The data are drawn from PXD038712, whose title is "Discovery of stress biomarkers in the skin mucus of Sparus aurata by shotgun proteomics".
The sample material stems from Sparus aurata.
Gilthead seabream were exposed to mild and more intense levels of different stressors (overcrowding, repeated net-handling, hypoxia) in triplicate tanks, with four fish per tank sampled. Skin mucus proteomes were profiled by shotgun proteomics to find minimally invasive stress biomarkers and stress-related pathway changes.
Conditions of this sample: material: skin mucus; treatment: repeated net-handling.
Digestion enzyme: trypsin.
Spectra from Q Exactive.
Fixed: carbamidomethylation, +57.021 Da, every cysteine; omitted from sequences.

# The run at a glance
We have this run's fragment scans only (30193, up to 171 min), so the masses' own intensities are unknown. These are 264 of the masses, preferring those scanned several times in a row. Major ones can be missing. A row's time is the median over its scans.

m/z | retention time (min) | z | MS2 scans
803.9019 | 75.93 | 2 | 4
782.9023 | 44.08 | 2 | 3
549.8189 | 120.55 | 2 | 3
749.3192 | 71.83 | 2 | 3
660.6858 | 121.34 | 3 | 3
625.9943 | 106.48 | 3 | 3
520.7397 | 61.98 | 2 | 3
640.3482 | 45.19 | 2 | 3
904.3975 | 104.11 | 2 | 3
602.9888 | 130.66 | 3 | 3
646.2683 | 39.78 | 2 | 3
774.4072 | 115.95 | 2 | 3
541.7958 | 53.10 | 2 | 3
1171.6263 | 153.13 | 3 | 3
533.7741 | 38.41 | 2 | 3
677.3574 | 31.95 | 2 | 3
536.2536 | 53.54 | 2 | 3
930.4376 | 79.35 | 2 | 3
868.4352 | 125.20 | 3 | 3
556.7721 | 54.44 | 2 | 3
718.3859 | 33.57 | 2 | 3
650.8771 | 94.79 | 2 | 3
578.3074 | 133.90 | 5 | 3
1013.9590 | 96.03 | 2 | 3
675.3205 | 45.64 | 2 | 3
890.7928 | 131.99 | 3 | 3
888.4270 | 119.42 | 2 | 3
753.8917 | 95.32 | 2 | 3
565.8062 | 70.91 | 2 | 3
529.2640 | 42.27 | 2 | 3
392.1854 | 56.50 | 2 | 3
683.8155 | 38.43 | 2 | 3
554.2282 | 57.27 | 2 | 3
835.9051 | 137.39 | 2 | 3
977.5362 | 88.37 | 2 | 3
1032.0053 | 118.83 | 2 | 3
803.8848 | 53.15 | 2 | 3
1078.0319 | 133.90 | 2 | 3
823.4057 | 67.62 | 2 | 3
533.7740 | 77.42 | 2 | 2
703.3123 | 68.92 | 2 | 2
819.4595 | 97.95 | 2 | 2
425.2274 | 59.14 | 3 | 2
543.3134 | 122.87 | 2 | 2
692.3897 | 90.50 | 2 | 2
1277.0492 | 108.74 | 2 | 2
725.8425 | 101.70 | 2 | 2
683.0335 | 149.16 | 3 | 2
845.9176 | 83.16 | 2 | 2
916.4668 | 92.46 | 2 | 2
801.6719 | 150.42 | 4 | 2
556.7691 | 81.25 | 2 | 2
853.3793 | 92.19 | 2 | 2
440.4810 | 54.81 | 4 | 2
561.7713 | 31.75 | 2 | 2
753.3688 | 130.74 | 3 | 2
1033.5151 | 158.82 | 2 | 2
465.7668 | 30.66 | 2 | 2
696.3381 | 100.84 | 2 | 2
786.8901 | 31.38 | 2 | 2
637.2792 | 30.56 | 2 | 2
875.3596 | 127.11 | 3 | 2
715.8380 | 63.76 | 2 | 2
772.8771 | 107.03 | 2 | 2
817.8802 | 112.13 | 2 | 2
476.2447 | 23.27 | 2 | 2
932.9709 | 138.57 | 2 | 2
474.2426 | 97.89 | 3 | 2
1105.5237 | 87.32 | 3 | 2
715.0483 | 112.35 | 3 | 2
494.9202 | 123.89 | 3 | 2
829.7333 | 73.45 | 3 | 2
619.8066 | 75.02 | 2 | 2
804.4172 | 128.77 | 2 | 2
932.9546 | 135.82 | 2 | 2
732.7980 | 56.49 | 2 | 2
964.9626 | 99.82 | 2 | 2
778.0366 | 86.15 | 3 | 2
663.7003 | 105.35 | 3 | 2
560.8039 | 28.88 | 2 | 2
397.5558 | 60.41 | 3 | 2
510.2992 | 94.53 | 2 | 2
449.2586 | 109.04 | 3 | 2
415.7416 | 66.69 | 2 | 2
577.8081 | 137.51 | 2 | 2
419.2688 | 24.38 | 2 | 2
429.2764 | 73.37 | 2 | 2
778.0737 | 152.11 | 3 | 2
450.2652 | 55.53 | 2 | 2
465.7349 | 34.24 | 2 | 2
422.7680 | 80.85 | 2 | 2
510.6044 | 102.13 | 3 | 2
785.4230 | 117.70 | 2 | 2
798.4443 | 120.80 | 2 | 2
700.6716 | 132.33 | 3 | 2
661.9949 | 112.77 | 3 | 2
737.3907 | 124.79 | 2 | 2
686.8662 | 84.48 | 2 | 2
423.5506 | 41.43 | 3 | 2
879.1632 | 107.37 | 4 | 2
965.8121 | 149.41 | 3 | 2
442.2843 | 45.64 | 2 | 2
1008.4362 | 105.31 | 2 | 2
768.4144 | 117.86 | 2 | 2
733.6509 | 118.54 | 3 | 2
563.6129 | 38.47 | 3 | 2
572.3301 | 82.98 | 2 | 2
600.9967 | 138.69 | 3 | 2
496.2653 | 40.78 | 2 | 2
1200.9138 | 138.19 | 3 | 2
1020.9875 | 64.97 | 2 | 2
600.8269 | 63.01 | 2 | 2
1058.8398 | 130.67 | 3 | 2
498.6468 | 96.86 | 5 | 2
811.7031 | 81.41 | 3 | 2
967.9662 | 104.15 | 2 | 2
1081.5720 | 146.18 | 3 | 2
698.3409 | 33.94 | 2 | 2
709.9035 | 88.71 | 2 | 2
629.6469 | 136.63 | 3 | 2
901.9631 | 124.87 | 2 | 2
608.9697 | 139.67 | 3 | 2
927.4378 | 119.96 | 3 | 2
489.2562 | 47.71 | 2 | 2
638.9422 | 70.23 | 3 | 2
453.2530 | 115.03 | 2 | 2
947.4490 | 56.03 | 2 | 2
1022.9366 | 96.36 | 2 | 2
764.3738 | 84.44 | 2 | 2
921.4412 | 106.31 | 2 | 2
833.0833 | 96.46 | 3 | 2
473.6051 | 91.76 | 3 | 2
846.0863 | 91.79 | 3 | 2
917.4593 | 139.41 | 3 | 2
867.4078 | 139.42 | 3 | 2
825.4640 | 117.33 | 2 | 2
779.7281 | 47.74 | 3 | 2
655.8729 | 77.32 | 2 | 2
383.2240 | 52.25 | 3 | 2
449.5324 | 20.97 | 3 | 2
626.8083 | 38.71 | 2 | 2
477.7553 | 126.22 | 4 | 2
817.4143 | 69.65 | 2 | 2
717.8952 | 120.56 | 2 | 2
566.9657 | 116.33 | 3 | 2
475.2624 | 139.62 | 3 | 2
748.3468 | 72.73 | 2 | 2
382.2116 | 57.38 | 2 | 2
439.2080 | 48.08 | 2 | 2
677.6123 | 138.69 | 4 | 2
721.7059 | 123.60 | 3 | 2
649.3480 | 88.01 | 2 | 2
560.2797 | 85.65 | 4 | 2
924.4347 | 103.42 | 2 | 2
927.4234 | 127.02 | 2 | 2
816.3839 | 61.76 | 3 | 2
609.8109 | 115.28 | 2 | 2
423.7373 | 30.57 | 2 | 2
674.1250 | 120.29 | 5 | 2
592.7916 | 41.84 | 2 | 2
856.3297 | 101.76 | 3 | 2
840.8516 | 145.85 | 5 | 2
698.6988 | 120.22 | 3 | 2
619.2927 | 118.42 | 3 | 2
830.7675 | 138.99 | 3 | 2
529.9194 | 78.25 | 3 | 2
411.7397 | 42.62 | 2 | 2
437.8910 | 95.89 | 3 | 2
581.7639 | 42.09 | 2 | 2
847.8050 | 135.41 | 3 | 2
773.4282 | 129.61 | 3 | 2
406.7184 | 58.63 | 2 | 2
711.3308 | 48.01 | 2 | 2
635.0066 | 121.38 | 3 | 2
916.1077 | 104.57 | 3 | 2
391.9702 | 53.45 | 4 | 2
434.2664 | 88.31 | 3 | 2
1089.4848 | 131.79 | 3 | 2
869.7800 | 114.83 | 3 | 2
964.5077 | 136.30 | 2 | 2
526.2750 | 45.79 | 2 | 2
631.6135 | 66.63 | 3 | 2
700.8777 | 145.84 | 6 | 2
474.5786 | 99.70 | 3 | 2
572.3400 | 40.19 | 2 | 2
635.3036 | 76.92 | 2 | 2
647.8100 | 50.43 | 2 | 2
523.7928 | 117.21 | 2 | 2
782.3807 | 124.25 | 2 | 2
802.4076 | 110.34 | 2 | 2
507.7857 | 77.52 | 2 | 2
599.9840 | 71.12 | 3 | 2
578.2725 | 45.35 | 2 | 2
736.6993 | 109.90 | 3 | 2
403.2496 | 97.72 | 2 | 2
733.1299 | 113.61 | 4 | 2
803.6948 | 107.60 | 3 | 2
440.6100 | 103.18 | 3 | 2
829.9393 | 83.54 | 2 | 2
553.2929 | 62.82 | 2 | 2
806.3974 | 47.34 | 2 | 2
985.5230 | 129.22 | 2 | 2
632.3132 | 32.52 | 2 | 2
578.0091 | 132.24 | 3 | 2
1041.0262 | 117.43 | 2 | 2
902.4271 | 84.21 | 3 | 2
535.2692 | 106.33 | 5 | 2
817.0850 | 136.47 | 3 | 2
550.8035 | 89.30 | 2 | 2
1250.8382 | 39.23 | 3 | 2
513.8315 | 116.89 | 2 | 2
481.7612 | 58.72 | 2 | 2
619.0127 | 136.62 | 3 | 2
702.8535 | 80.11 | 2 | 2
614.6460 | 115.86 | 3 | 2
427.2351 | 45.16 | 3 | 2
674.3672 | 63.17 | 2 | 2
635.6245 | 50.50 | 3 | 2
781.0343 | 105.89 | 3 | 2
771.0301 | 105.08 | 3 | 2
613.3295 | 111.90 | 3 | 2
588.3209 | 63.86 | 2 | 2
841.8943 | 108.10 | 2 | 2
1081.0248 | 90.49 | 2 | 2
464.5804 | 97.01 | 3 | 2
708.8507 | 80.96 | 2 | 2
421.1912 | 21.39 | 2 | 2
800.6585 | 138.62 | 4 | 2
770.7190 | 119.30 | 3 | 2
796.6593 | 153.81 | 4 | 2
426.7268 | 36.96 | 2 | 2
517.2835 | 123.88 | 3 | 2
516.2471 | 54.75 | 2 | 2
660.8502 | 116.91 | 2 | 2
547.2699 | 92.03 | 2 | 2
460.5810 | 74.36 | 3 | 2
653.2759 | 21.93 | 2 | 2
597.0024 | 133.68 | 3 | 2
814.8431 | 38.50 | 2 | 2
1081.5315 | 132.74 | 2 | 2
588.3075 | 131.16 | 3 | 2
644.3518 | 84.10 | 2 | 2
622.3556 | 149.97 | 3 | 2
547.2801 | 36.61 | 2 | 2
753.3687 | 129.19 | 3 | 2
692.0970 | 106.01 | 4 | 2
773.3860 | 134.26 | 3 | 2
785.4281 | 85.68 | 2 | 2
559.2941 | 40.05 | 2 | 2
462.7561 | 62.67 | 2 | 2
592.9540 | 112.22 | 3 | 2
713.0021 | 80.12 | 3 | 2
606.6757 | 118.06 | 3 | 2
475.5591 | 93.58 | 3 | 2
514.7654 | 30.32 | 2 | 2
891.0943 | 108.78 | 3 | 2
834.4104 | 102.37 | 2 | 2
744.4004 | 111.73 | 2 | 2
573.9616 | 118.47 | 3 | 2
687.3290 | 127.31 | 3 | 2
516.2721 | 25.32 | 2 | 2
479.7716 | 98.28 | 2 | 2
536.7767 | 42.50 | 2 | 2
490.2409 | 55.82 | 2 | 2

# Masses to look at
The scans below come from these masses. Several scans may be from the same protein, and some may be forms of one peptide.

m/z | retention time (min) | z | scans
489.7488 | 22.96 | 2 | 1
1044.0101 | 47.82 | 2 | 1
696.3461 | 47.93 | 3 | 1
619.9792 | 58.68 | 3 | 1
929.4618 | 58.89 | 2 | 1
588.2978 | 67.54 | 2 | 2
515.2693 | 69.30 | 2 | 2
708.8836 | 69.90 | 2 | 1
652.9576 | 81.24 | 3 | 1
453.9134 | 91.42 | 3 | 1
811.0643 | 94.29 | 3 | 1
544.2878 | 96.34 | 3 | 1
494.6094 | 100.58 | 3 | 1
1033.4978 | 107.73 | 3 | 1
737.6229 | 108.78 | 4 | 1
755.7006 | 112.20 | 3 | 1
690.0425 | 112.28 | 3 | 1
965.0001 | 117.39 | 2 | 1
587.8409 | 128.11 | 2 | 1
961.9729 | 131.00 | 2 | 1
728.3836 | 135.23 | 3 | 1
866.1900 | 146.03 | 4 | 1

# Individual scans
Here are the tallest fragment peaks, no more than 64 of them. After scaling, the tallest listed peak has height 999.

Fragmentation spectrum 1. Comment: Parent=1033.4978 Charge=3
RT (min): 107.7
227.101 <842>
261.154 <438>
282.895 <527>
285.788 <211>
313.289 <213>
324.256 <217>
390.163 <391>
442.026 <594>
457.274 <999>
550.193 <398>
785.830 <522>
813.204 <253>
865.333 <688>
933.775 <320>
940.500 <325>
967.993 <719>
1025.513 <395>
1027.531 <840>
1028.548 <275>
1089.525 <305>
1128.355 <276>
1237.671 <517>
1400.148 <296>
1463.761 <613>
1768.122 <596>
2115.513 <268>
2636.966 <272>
Fragment assignments: internal PE (227.101), y2 (261.154), internal PEY (390.163), y4 (457.274), internal PEYC (550.193), y25^3+ (933.775), y9 (940.500), y18^2+ (967.993), y19^2+ (1025.513), y10 (1027.531), y12 (1237.671), y25^2+ (1400.148), y14 (1463.761)
Peptide call: DALPEYCTVDPDMKPEPISPTGEVPVNK
Conf.: 90%
Close rivals: none
Protein: Large ribosomal subunit protein bL19m (MRPL19, A0A671WIC1)

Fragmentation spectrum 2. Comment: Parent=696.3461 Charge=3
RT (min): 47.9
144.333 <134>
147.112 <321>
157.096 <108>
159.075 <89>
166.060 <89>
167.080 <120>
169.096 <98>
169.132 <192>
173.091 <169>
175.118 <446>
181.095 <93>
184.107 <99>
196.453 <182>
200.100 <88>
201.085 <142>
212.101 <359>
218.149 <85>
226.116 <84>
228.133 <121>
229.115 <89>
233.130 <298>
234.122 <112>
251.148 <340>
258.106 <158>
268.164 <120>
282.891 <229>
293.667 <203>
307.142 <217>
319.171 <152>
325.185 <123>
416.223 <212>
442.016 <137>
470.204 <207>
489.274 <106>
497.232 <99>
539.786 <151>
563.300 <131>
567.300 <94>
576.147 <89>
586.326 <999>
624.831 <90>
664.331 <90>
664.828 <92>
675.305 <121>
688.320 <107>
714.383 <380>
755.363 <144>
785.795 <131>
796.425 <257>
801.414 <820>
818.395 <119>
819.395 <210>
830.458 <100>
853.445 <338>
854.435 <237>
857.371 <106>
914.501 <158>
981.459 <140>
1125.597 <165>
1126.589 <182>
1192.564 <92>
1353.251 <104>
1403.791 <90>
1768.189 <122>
Fragment assignments: y1 (175.118), internal LGG (228.133), b3-H2O (258.106), internal PAV (268.164), y6^2+ (293.667), y3 (319.171), internal PNI (325.185), y5 (489.274), y11^2+ (563.300), y6 (586.326), y7 (714.383), y8 (801.414), y9 (914.501), y11 (1125.597)
Peptide call: SSTGSLGGNSNPNISQPAVGSR
Conf.: 90%
Close rivals: none
Protein: BRISC and BRCA1-A complex member 1 (BABAM1, A0A671XVE1)

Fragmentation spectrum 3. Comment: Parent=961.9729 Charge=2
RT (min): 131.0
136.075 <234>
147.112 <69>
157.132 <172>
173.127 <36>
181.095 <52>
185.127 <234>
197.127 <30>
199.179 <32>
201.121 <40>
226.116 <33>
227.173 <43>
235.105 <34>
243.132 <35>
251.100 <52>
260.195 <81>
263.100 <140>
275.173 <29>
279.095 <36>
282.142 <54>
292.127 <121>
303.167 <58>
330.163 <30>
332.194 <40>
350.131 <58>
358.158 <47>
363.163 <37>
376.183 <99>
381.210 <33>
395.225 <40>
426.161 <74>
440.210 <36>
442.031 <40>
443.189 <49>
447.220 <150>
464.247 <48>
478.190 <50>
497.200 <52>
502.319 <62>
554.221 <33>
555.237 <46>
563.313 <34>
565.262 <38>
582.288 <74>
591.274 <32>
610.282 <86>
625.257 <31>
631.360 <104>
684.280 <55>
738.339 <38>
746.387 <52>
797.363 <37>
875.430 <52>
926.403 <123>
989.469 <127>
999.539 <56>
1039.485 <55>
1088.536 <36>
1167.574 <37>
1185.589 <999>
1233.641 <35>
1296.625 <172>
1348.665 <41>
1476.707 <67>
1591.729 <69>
Fragment assignments: immonium Y (136.075), y1 (147.112), a2 (157.132), b2 (185.127), internal PV (197.127), internal QP (226.116), internal FD-CO (235.105), internal EL (243.132), internal DY-CO (251.100), y2 (260.195), internal FD (263.100), internal DY (279.095), internal YQ (292.127), b3 (332.194), internal DEL (358.158), internal LFD (376.183), internal FDY (426.161), internal PVNE (440.210), b4 (447.220), y4 (502.319), internal FDYQ (554.221), internal PVNED (555.237), a5 (582.288), b5 (610.282), y5 (631.360), internal PVNEDE (684.280), b6 (738.339), y6 (746.387), y7 (875.430), y8 (989.469), y9 (1088.536), y10-H2O (1167.574), y10 (1185.589), y11-NH3 (1296.625), y12 (1476.707), y13 (1591.729)
Peptide call: ALFDYQPVNEDELELK
Conf.: 99%
Close rivals: none
Protein: Osteoclast-stimulating factor 1 (CD2AP, A0A671TZT2)

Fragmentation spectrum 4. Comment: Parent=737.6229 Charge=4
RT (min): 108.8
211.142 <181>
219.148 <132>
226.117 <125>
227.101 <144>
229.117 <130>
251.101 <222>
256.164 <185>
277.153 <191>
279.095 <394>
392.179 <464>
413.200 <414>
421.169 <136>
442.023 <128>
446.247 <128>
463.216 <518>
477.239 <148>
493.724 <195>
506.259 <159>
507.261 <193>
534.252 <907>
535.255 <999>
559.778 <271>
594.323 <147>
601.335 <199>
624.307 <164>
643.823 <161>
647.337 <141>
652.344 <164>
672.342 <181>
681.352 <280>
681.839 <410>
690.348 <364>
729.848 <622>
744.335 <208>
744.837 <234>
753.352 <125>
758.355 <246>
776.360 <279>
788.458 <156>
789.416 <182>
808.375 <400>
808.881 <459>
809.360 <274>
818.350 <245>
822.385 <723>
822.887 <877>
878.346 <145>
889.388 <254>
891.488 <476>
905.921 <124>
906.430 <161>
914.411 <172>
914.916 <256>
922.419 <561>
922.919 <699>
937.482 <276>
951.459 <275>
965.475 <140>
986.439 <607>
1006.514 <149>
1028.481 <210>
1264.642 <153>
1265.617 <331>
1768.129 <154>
Fragment assignments: internal PAG (226.117), internal PSLD (413.200), y9^2+ (446.247), y5-NH3 (506.259), y5-NH3 isotope (507.261), b9^2+ (559.778), y6 (594.323), b11^2+ (643.823), y13^2+ (652.344), b13^2+ (729.848), b14^2+ (758.355), b15^2+ (822.385), b15^2+ isotope (822.887), y9 (891.488), b17-NH3^2+ (905.921), y19-NH3^2+ (906.430), y10 (1006.514), b19^2+ (1028.481)
Peptide call: SRDYTRPELPAGDGQPSLDPTVAAAFSK as its M+1 isotope
Conf.: 90%
Close rivals: none
Protein: Polypyrimidine tract binding protein 2b (PTBP2, A0A671X588)

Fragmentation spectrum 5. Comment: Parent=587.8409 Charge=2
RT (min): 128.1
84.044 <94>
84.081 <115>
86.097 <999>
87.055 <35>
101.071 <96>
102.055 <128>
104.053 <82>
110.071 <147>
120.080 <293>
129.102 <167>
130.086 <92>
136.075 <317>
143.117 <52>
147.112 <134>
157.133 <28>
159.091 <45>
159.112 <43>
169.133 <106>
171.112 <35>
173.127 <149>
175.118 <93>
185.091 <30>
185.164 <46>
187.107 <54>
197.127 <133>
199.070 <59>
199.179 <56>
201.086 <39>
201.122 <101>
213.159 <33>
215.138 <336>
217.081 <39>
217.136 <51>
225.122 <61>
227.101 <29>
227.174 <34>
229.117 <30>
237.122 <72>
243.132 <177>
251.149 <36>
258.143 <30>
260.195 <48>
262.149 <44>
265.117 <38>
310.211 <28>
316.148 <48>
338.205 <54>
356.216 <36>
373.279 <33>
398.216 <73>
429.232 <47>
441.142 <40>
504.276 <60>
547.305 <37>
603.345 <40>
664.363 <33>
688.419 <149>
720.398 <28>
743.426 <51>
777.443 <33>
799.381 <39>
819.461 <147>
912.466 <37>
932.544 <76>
Fragment assignments: immonium E-H2O (84.044), immonium K-NH3 (84.081), immonium L/I (86.097), a1 (102.055), immonium M (104.053), y1-H2O (129.102), y1-NH3 (130.086), y1 (147.112), internal SV-CO (159.112), internal SV (187.107), internal LL-CO (199.179), internal VE-CO (201.122), a2 (215.138), b2-H2O (225.122), internal LL (227.174), internal VE (229.117), b2 (243.132), y2 (260.195), internal SVE (316.148), b3-H2O (338.205), b3 (356.216), y3 (373.279), internal SVEL (429.232), y6 (688.419), y7 (819.461), y8 (932.544)
Peptide call: ELLMSVELLK
Conf.: 99%
Close rivals: none
Protein: Osteoclast-stimulating factor 1 (CD2AP, A0A671TZT2)

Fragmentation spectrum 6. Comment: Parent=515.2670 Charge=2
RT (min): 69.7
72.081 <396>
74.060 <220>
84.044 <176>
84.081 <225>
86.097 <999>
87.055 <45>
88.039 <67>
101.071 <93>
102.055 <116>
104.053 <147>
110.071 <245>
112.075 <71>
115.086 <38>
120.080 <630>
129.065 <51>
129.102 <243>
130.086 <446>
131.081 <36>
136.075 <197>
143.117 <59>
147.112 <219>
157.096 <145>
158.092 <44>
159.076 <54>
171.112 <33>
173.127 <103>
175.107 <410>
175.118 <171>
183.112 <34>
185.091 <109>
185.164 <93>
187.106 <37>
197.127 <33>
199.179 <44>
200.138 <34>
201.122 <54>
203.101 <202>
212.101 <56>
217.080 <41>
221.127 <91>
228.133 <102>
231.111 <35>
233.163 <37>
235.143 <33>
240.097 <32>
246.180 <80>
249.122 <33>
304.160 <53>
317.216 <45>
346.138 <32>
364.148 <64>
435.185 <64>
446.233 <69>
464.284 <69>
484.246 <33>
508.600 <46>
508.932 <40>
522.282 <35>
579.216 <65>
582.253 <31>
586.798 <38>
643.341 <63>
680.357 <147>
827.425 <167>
Fragment assignments: immonium V (72.081), a1 (74.060), immonium E-H2O (84.044), immonium K-NH3 (84.081), immonium E (102.055), immonium F (120.080), y1-H2O (129.102), y1-NH3 (130.086), y1 (147.112), a2 (175.107), b2-H2O (185.091), b2 (203.101), y2 (246.180), y3 (317.216), internal FSE-H2O (346.138), internal FSE (364.148), internal SEFA (435.185), y4 (464.284), y6 (680.357), y7 (827.425)
Peptide call: TTFSEFAVK
Conf.: 99%
Close rivals: none
Protein: Transcription elongation regulator 1 (TCERG1, A0A671VM59)

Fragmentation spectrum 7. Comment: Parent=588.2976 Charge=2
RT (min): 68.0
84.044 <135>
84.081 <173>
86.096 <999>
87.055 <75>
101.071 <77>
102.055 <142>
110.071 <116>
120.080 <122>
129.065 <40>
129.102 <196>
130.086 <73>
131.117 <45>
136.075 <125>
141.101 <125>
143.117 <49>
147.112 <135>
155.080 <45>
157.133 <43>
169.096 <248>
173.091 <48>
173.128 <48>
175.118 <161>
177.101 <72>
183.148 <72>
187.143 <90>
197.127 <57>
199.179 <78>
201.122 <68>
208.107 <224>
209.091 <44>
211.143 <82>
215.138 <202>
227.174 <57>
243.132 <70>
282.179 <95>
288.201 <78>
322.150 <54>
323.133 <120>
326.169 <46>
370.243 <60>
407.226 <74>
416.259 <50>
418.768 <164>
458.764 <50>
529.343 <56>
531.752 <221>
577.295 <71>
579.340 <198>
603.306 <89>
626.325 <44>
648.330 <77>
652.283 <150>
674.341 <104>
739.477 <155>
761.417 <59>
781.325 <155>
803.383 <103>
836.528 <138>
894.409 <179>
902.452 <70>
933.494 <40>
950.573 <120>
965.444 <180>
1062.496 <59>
Fragment assignments: immonium E-H2O (84.044), immonium L/I (86.096), immonium E (102.055), b2-H2O (155.080), b2 (173.091), y1 (175.118), y2 (288.201), y5 (603.306), y8 (902.452)
Peptide call: TATGIEEGELR
Conf.: 75%
Close rivals: anything else, 25%
Protein: Cullin-4A (CUL4A, A0A671THT0), if the peptide is right

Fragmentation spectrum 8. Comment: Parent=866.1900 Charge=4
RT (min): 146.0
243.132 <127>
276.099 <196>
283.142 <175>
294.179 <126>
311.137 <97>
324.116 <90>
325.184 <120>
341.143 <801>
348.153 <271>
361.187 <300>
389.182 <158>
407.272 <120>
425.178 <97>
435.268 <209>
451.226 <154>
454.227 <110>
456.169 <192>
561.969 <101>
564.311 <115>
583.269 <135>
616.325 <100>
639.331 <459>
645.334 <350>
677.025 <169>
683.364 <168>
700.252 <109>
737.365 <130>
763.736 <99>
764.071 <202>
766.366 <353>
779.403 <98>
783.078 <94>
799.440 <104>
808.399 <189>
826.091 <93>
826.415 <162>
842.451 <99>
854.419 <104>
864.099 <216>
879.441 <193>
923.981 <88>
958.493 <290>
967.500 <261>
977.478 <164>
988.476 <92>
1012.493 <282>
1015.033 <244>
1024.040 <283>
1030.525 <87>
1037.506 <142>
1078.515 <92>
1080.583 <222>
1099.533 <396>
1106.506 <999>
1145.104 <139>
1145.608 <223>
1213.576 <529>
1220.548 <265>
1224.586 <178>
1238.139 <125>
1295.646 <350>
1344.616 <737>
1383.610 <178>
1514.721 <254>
Fragment assignments: internal DPQ (341.143), a4 (407.272), b4 (435.268), internal PQDI (454.227), internal DPQD (456.169), b15^3+ (561.969), internal PQDIE (583.269), b16^3+ (616.325), b17^3+ (645.334), b20^3+ (763.736), b20^3+ isotope (764.071), b15^2+ (842.451), y8-H2O (854.419), b23^3+ (864.099), b16^2+ (923.981), b17-H2O^2+ (958.493), b17^2+ (967.500), b26^3+ (977.478), b18-H2O^2+ (1015.033), b18^2+ (1024.040), b19^2+ (1080.583), b20^2+ (1145.104), b20^2+ isotope (1145.608), b22^2+ (1238.139), b23^2+ (1295.646)
Peptide call: LLAHPLQRPFQSHASYSLLEGEDPQDIEATV
Conf.: 90%
Close rivals: none
Protein: BRISC and BRCA1-A complex member 1 (BABAM1, A0A671XVE1)

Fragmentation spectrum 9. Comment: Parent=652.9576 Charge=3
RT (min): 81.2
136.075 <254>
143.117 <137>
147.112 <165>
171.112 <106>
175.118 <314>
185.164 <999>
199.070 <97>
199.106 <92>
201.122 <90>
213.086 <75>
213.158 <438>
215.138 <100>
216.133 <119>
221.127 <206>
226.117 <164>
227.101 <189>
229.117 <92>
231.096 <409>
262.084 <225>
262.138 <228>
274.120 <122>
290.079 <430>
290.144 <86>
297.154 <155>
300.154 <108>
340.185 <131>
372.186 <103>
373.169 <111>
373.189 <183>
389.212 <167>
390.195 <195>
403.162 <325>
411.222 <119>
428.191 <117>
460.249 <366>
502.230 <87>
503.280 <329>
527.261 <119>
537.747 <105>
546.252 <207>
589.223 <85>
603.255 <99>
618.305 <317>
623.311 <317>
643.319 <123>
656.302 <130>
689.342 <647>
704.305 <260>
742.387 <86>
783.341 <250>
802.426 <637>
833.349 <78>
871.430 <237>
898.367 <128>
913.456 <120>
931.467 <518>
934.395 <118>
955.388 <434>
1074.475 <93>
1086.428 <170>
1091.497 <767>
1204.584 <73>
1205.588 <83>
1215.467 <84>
Fragment assignments: immonium Y (136.075), y1 (175.118), b2-NH3 (199.106), b2 (216.133), b5^2+ (221.127), internal PGA (226.117), internal AAM (274.120), y2 (290.144), internal PGAA (297.154), y3-NH3 (372.186), y3 (389.212), internal PGAAM (428.191), y4 (460.249), internal PGAAMV (527.261), y5 (623.311), b7 (643.319), b8 (742.387), y6 (783.341), b9 (871.430), y7 (898.367), y8 (955.388), y9 (1086.428), y10 (1215.467)
Peptide call: SKPGAAMVEMGDCYAVDR
Conf.: 99%
Close rivals: none
Protein: Heterogeneous nuclear ribonucleoprotein L (HNRNPL, A0A671URG9)
Probable co-eluting peptide: VLCELADLQDK/2 at m/z 652.33, with y1 (147.112), b2 (213.158), y2 (262.138), b3 (373.189), y3 (390.195), b4 (502.230), y4 (503.280), y5 (618.305), y6 (689.342), y7 (802.426), y8 (931.467), y9 (1091.497), y10 (1204.584)

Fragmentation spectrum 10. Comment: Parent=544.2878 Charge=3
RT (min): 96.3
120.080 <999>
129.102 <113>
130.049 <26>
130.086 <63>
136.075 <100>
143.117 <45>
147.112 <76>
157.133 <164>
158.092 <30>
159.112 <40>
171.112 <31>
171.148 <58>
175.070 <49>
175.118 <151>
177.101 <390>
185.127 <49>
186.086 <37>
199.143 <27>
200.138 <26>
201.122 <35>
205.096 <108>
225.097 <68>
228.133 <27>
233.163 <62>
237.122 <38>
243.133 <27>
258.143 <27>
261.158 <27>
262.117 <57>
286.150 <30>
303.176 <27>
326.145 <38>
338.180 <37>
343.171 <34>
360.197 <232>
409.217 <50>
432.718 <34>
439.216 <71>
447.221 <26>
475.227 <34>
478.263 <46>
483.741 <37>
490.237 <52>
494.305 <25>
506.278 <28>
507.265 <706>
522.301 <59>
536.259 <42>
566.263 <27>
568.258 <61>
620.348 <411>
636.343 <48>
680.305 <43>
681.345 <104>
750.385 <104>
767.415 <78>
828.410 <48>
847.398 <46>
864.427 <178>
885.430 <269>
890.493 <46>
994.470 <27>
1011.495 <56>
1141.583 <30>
Fragment assignments: immonium F (120.080), a2 (157.133), y1-NH3 (158.092), y1 (175.118), internal FG-CO (177.101), b2 (185.127), internal GQ (186.086), internal LN-CO (200.138), internal IS (201.122), internal FG (205.096), internal SH (225.097), internal LN (228.133), internal FL-CO (233.163), internal FL (261.158), internal NF (262.117), y2-NH3 (286.150), y2 (303.176), internal ISH (338.180), y3-NH3 (343.171), y3 (360.197), b4 (409.217), b8^2+ (432.718), y4-NH3 (490.237), a5 (494.305), y4 (507.265), b5 (522.301), y5 (620.348), b6 (636.343), b7 (750.385), y6 (767.415), b8-NH3 (847.398), b8 (864.427), b9-NH3 (994.470), b9 (1011.495)
Peptide call: AISHLNNNFLFGQR
Conf.: 99%
Close rivals: none
Protein: Heterogeneous nuclear ribonucleoprotein L (HNRNPL, A0A671URG9)

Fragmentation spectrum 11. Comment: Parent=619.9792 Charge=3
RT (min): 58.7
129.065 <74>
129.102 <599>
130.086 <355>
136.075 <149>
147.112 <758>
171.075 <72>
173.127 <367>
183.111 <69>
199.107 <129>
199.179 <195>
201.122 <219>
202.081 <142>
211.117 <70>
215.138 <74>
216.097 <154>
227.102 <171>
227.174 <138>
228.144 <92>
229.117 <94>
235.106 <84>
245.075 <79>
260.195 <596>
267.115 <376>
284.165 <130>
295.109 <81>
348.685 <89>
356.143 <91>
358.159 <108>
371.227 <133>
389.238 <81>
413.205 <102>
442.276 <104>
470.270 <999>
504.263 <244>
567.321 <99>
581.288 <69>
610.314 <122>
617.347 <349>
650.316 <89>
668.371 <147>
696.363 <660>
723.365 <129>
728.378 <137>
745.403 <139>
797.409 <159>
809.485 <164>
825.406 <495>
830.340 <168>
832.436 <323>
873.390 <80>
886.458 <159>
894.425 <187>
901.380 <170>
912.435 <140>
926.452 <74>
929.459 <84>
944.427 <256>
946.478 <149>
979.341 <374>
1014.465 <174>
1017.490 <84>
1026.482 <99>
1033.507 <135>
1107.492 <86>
Fragment assignments: y1-H2O (129.102), y1-NH3 (130.086), y1 (147.112), internal EP-CO (199.107), internal LD-CO (201.122), internal SN (202.081), b2-NH3 (211.117), internal SQ (216.097), internal EP (227.102), b2 (228.144), internal LD (229.117), internal DE (245.075), y2 (260.195), b5^2+ (284.165), b6^2+ (348.685), internal EPE (356.143), internal LDE (358.159), y3-H2O (371.227), y3 (389.238), b7^2+ (413.205), a4 (442.276), b4 (470.270), y4 (504.263), b5 (567.321), y5 (617.347), a6 (668.371), b6 (696.363), y6-NH3 (728.378), y6 (745.403), a7 (797.409), b7 (825.406), y7 (832.436), b8-H2O (894.425), b8 (912.435), y8-NH3 (929.459), y8 (946.478), b9 (1026.482), y9 (1033.507)
Peptide call: ARLEPEESNSQLDELK
Conf.: 99%
Close rivals: none
Protein: Osteoclast-stimulating factor 1 (CD2AP, A0A671TZT2)

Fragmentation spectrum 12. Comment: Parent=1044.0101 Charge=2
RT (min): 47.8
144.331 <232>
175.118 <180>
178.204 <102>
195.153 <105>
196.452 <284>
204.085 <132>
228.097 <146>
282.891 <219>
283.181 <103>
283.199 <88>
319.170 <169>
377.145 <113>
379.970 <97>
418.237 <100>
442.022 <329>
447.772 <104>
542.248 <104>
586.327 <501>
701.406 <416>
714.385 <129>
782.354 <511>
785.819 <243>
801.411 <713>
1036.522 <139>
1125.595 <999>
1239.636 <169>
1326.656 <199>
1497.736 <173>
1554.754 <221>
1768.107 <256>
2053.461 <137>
Same neutral mass as scan 2, in a different charge state and at about the same time. Shared peaks include that scan's y1, y3, y6, y7, y8 and y11.
Fragment assignments: y1 (175.118), y3 (319.170), y4 (418.237), y6 (586.327), y7 (714.385), y8 (801.411), y11 (1125.595), y12 (1239.636), y13 (1326.656), y15 (1497.736), y16 (1554.754)
Peptide call: SSTGSLGGNSNPNISQPAVGSR
Conf.: 99%
Close rivals: none
Protein: BRISC and BRCA1-A complex member 1 (BABAM1, A0A671XVE1)

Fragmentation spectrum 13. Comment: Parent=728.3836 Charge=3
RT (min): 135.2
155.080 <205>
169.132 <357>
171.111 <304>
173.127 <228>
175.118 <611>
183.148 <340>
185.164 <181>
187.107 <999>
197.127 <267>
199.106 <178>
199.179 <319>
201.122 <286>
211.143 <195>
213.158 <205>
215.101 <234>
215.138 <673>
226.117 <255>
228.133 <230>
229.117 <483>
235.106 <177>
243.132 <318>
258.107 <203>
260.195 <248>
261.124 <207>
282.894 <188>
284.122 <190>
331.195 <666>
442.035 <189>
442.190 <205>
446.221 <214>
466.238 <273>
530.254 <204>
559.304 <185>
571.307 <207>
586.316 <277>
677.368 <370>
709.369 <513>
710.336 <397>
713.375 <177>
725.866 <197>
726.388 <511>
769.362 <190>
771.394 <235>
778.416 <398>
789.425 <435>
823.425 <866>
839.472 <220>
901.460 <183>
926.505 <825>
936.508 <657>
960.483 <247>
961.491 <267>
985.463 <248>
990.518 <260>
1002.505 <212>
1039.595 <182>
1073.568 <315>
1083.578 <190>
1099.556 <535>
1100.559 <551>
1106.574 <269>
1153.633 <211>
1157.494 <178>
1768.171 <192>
Fragment assignments: no ion series assigned
Peptide call: no peptide assigned

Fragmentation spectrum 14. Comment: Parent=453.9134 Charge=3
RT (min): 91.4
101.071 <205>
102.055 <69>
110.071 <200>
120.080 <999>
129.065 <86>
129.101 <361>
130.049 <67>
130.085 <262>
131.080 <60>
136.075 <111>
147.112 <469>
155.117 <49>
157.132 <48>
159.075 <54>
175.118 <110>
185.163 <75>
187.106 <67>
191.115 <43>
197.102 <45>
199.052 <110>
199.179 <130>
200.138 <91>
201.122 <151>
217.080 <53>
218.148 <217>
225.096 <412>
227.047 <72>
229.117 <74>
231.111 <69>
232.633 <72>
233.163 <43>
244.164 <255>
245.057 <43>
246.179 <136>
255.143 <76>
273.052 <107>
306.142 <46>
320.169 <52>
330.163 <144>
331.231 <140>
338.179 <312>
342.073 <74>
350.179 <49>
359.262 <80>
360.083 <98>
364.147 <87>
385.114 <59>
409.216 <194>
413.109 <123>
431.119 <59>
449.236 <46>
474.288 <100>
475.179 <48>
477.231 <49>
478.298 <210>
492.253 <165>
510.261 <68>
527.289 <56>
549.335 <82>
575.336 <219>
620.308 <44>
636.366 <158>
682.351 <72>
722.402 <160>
Fragment assignments: immonium Q (101.071), immonium H (110.071), immonium F (120.080), y1-H2O (129.101), y1-NH3 (130.085), y1 (147.112), a2 (197.102), internal DL-CO (201.122), internal TD (217.080), b2 (225.096), internal DL (229.117), y2 (246.179), b3-H2O (320.169), internal TDL (330.163), b3 (338.179), y3 (359.262), internal FTD (364.147), b4 (409.216), y4 (474.288), internal FTDL (477.231), b5-H2O (492.253), b5 (510.261), y5 (575.336), b6-H2O (620.308), y6 (722.402)
Peptide call: SHLATQFTDLVK
Conf.: 99%
Close rivals: none
Protein: Protein FAM111A-like (LOC115594854, A0A671VMC5)

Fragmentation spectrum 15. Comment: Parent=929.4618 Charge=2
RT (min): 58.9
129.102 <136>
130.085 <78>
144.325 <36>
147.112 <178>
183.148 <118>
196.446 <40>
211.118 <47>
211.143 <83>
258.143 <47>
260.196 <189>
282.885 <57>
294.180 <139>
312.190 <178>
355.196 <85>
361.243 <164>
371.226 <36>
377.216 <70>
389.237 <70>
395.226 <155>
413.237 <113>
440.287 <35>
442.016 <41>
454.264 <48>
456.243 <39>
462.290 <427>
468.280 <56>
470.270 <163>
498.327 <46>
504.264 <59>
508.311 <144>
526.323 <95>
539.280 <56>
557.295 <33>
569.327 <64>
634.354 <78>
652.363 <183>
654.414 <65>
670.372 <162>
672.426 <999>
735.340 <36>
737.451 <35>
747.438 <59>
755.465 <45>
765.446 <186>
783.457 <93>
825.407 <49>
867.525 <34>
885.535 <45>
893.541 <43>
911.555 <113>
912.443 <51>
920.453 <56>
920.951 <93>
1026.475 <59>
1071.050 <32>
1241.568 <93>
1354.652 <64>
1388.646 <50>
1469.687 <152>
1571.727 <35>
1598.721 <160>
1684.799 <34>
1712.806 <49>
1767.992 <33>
Same neutral mass as scan 11, at another charge and at about the same time. Recurring here: scan 11's b4, b7, b8, b9, y1, y2, y3 and y4.
Fragment assignments: y1-H2O (129.102), y1-NH3 (130.085), y1 (147.112), b2-NH3 (211.118), y2 (260.196), y3-H2O (371.226), y3 (389.237), b4 (470.270), y4 (504.264), b13^2+ (735.340), b7 (825.407), b8 (912.443), p-H2O^2+ (920.453), p-NH3^2+ (920.951), b9 (1026.475), b11 (1241.568), b12 (1354.652), y12 (1388.646), b13 (1469.687), b14 (1598.721)
Peptide call: ARLEPEESNSQLDELK
Conf.: 99%
Close rivals: none
Protein: Osteoclast-stimulating factor 1 (CD2AP, A0A671TZT2)

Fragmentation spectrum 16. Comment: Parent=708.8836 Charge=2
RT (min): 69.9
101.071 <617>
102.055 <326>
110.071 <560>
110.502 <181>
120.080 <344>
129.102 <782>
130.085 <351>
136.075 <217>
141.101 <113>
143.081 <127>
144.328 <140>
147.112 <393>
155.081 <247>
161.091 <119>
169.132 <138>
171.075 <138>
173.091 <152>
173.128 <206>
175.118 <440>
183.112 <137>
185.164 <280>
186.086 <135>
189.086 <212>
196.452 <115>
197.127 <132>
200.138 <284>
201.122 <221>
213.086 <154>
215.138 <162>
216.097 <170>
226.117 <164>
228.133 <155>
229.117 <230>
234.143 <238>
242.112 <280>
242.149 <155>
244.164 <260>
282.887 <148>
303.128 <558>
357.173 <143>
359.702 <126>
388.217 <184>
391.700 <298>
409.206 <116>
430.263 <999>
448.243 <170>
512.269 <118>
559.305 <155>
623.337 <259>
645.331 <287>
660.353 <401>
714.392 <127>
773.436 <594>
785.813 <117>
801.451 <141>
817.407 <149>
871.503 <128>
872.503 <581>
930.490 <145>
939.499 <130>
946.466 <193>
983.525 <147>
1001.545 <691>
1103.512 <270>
Fragment assignments: immonium E (102.055), y1-H2O (129.102), y1-NH3 (130.085), y1 (147.112), a2 (161.091), b2-H2O (171.075), b2 (189.086), y2 (234.143), b3 (303.128), internal NIE (357.173), y4 (430.263), y5 (559.305), y6 (660.353), y7 (773.436), y8 (872.503), y9 (1001.545)
Peptide call: TSNIEVLTEPVSK
Conf.: 99%
Close rivals: none
Protein: Thymidine kinase 2, mitochondrial (TK2, A0A671VEP0)

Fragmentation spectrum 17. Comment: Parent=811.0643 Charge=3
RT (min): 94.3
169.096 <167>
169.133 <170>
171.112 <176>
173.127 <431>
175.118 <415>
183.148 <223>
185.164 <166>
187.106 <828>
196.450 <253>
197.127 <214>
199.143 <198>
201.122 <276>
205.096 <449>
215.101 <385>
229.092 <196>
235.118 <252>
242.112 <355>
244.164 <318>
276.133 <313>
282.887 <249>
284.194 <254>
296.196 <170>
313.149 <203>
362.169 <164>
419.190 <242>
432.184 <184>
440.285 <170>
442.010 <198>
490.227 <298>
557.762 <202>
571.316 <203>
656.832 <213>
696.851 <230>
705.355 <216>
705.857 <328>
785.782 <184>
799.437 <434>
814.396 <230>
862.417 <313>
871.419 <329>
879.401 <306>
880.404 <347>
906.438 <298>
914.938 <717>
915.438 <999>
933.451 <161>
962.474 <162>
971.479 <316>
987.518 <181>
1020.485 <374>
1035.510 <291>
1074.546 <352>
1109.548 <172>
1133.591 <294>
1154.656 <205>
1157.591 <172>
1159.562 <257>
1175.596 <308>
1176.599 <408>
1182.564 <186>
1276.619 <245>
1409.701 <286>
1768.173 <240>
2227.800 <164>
Fragment assignments: internal IS-CO (173.127), y1 (175.118), a2 (187.106), internal IS (201.122), internal FG (205.096), b2 (215.101), internal PH (235.118), internal FGA (276.133), internal TPN (313.149), b3 (362.169), b4 (419.190), b5 (490.227), y5-NH3 (571.316), y12^2+ (656.832), y13^2+ (705.355), y13^2+ isotope (705.857), y7 (799.437), y17-H2O^2+ (862.417), y17^2+ (871.419), y18^2+ (914.938), y18^2+ isotope (915.438), y19-H2O^2+ (962.474), y19^2+ (971.479), y9 (987.518), y21^2+ (1035.510), y10 (1074.546), y11-H2O (1157.591), y11 (1175.596), y11 isotope (1176.599), y13 (1409.701)
Peptide call: DVFGAISGTSSPHTSSTPNINSVR
Conf.: 99%
Close rivals: none
Protein: Dedicator of cytokinesis 9 (DOCK9, A0A671W2J5)

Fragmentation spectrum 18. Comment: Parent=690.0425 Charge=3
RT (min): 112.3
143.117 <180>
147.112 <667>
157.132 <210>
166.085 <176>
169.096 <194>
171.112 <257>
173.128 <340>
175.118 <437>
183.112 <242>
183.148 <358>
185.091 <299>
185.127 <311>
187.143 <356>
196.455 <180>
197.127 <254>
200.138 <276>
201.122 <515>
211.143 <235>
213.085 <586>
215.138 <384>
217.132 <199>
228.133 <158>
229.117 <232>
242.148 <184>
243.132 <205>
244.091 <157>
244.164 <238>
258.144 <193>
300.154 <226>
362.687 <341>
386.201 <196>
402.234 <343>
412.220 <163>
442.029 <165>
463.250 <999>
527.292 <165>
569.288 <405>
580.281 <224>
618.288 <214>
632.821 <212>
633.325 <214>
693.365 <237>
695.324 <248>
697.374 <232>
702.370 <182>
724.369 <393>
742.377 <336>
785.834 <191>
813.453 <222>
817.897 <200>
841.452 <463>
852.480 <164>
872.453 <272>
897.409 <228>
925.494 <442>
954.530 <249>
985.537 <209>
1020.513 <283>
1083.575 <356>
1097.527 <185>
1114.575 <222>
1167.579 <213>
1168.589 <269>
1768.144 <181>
Fragment assignments: y1 (147.112), y2-NH3 (258.144), internal GEL (300.154), b7-H2O^2+ (362.687), y3-NH3 (386.201), b8-H2O^2+ (412.220), b5 (527.292), b7-H2O (724.369), b7 (742.377), a8 (813.453), b8 (841.452), y7 (872.453), b9 (954.530), y8 (985.537), b10 (1083.575), y9 (1114.575)
Peptide call: RGELAQSVIELNNQIQQK
Conf.: 90%
Close rivals: none
Protein: APG16-like 1 (ATG16L1, A0A671TKW2)

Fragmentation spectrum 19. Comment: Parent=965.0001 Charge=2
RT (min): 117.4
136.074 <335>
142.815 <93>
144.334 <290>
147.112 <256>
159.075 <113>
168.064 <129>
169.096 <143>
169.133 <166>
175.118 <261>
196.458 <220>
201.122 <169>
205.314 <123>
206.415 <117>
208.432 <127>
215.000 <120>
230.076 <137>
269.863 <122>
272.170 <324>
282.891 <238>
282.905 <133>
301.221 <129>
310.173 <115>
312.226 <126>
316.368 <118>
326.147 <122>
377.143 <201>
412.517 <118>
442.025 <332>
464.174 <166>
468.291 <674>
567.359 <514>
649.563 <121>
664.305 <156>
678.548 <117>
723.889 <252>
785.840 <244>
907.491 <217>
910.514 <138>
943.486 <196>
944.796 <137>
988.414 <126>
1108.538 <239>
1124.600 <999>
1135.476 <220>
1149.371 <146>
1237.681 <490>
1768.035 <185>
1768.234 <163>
Fragment assignments: y1 (175.118), b2 (230.076), y2 (272.170), b3 (377.143), b4 (464.174), y4 (468.291), y5 (567.359), y11 (1124.600), y12 (1237.681)
Peptide call: NDFSARLGGTNLDVPVPR as its M+1 isotope
Conf.: 99%
Close rivals: none
Protein: Far upstream element-binding protein 3-like (LOC115581238, A0A671TP45)

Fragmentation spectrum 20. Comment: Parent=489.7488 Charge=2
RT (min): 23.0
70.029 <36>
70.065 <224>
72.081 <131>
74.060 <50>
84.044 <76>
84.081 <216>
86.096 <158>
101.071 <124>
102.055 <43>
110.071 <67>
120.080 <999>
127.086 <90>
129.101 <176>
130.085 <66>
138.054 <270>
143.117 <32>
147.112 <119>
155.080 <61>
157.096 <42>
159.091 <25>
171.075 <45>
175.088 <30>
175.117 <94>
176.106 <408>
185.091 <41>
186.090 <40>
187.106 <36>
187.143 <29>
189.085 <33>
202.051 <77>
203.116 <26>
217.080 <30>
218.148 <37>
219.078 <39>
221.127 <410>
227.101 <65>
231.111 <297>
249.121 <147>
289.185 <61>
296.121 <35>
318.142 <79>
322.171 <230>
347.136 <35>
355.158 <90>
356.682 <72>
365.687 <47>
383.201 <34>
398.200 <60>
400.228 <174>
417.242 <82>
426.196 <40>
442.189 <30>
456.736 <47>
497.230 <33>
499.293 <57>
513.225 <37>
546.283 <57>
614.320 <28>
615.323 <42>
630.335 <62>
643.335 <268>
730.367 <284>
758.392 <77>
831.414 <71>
Fragment assignments: immonium P (70.065), immonium T (74.060), immonium E-H2O (84.044), immonium K-NH3 (84.081), immonium Q (101.071), immonium E (102.055), immonium F (120.080), y1-H2O (129.101), y1-NH3 (130.085), y1 (147.112), internal SP-CO (157.096), internal TS-H2O (171.075), internal SP (185.091), internal TS (189.085), y2 (218.148), a2 (221.127), internal PE (227.101), b2-H2O (231.111), b2 (249.121), y3 (289.185), b3-H2O (318.142), y6^2+ (322.171), internal PEQ (355.158), y7-H2O^2+ (356.682), y7^2+ (365.687), y4 (417.242), internal PEQA (426.196), internal SPEQ (442.189), internal PEQAA (497.230), y5 (546.283), y6 (643.335), y7 (730.367), y8 (831.414)
Peptide call: FTSPEQAAK
Conf.: 99%
Close rivals: none
Protein: Heterogeneous nuclear ribonucleoprotein L (HNRNPL, A0A671URG9)
Probable co-eluting peptide: AM(+15.99)QMVPQR/2 at m/z 488.74, with y1 (175.117), b2 (219.078), b3 (347.136), y3 (400.228), y4 (499.293), y5 (630.335), y6 (758.392)

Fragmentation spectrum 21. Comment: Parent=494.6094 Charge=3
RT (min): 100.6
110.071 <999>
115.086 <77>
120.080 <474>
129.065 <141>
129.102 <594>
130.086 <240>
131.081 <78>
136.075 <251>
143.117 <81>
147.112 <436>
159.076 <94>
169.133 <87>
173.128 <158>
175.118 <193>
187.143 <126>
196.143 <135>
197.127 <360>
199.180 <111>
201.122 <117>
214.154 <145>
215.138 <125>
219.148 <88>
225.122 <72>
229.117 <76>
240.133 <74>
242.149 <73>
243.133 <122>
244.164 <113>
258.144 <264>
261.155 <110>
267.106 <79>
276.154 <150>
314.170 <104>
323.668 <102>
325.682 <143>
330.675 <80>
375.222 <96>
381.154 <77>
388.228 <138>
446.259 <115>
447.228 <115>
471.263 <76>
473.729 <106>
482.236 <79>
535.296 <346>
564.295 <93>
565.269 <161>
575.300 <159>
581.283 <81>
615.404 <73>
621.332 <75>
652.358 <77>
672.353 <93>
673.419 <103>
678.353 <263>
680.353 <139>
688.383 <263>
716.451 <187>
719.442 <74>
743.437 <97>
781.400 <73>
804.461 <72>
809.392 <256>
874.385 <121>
Fragment assignments: immonium H (110.071), y1-H2O (129.102), y1-NH3 (130.086), y1 (147.112), a2 (214.154), b2-NH3 (225.122), b2 (242.149), y2-NH3 (258.144), b6-H2O^2+ (330.675), y8^2+ (471.263), b9-H2O^2+ (482.236), y10^2+ (564.295), y6 (673.419), b6 (678.353), a7 (781.400), y7 (804.461), b7 (809.392)
Peptide call: QLLGEHMTAILQK
Conf.: 99%
Close rivals: none
Protein: Cullin-4A (CUL4A, A0A671THT0)

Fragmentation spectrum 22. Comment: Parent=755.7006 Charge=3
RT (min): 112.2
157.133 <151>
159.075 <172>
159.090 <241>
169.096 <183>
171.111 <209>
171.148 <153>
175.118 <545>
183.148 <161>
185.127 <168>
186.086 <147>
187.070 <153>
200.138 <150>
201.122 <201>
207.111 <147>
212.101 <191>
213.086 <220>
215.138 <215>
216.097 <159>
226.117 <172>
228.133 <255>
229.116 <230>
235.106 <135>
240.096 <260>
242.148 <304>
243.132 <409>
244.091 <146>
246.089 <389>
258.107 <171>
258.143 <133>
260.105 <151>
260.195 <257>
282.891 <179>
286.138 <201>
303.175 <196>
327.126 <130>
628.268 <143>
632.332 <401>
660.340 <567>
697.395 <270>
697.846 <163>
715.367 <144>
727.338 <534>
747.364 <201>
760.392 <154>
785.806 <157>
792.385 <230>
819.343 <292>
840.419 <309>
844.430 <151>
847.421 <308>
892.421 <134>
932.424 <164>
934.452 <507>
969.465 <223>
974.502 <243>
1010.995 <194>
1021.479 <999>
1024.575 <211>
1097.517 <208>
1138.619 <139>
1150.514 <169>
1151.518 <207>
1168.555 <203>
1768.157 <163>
Fragment assignments: y1 (175.118), a2 (201.122), b2 (229.116), y2 (303.175), b5 (628.268), y5 (632.332), b6 (727.338), y6 (760.392), b7 (840.419), y7 (847.421), y8 (934.452), b8 (969.465), y9 (1021.479), b9 (1097.517), y10-NH3 (1151.518), y10 (1168.555)
Peptide call: EVHDFVLEQFSSSQSELQR
Conf.: 98%
Close rivals: none
Protein: 1-phosphatidylinositol 4-kinase (PI4KA, A0A671TRA2)

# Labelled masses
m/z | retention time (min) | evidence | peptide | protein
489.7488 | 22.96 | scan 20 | FTSPEQAAK | HNRNPL
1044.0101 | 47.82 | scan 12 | SSTGSLGGNSNPNISQPAVGSR | BABAM1
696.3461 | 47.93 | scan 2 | SSTGSLGGNSNPNISQPAVGSR | BABAM1
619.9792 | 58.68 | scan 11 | ARLEPEESNSQLDELK | CD2AP
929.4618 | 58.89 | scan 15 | ARLEPEESNSQLDELK | CD2AP
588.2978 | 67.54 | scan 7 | TATGIEEGELR (uncertain) | CUL4A, if the peptide is right
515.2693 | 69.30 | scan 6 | TTFSEFAVK | TCERG1
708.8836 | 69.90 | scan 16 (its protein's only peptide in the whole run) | TSNIEVLTEPVSK | TK2 (rests on one peptide)
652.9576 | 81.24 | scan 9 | SKPGAAMVEMGDCYAVDR | HNRNPL
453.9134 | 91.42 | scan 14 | SHLATQFTDLVK | Protein FAM111A-like (A0A671VMC5)
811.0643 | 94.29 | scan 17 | DVFGAISGTSSPHTSSTPNINSVR | DOCK9
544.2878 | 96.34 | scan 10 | AISHLNNNFLFGQR | HNRNPL
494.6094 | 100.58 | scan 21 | QLLGEHMTAILQK | CUL4A
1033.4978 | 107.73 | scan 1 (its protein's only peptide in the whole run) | DALPEYCTVDPDMKPEPISPTGEVPVNK | MRPL19 (rests on one peptide)
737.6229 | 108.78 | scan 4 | SRDYTRPELPAGDGQPSLDPTVAAAFSK as its M+1 isotope | PTBP2
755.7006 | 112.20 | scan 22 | EVHDFVLEQFSSSQSELQR | PI4KA
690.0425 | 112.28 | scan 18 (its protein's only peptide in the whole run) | RGELAQSVIELNNQIQQK | ATG16L1 (rests on one peptide)
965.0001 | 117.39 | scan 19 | NDFSARLGGTNLDVPVPR as its M+1 isotope | Far upstream element-binding protein 3-like (A0A671TP45)
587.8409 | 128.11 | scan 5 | ELLMSVELLK | CD2AP
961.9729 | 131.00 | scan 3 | ALFDYQPVNEDELELK | CD2AP
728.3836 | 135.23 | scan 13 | no label | -
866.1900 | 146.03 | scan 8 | LLAHPLQRPFQSHASYSLLEGEDPQDIEATV | BABAM1

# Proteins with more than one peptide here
- Scans 2, 8 and 12: 2 peptides of BRISC and BRCA1-A complex member 1 (BABAM1, A0A671XVE1). These scans cover residues 34-55 and 348-378 of its 378 residues.
- Scans 3, 5, 11 and 15: 3 peptides of Osteoclast-stimulating factor 1 (CD2AP, A0A671TZT2). These scans cover residues 122-137, 583-598 and 603-612 of its 650 residues.
- Scans 9, 10 and 20: 3 peptides of Heterogeneous nuclear ribonucleoprotein L (HNRNPL, A0A671URG9). These scans cover residues 353-384 and 421-429 of its 552 residues.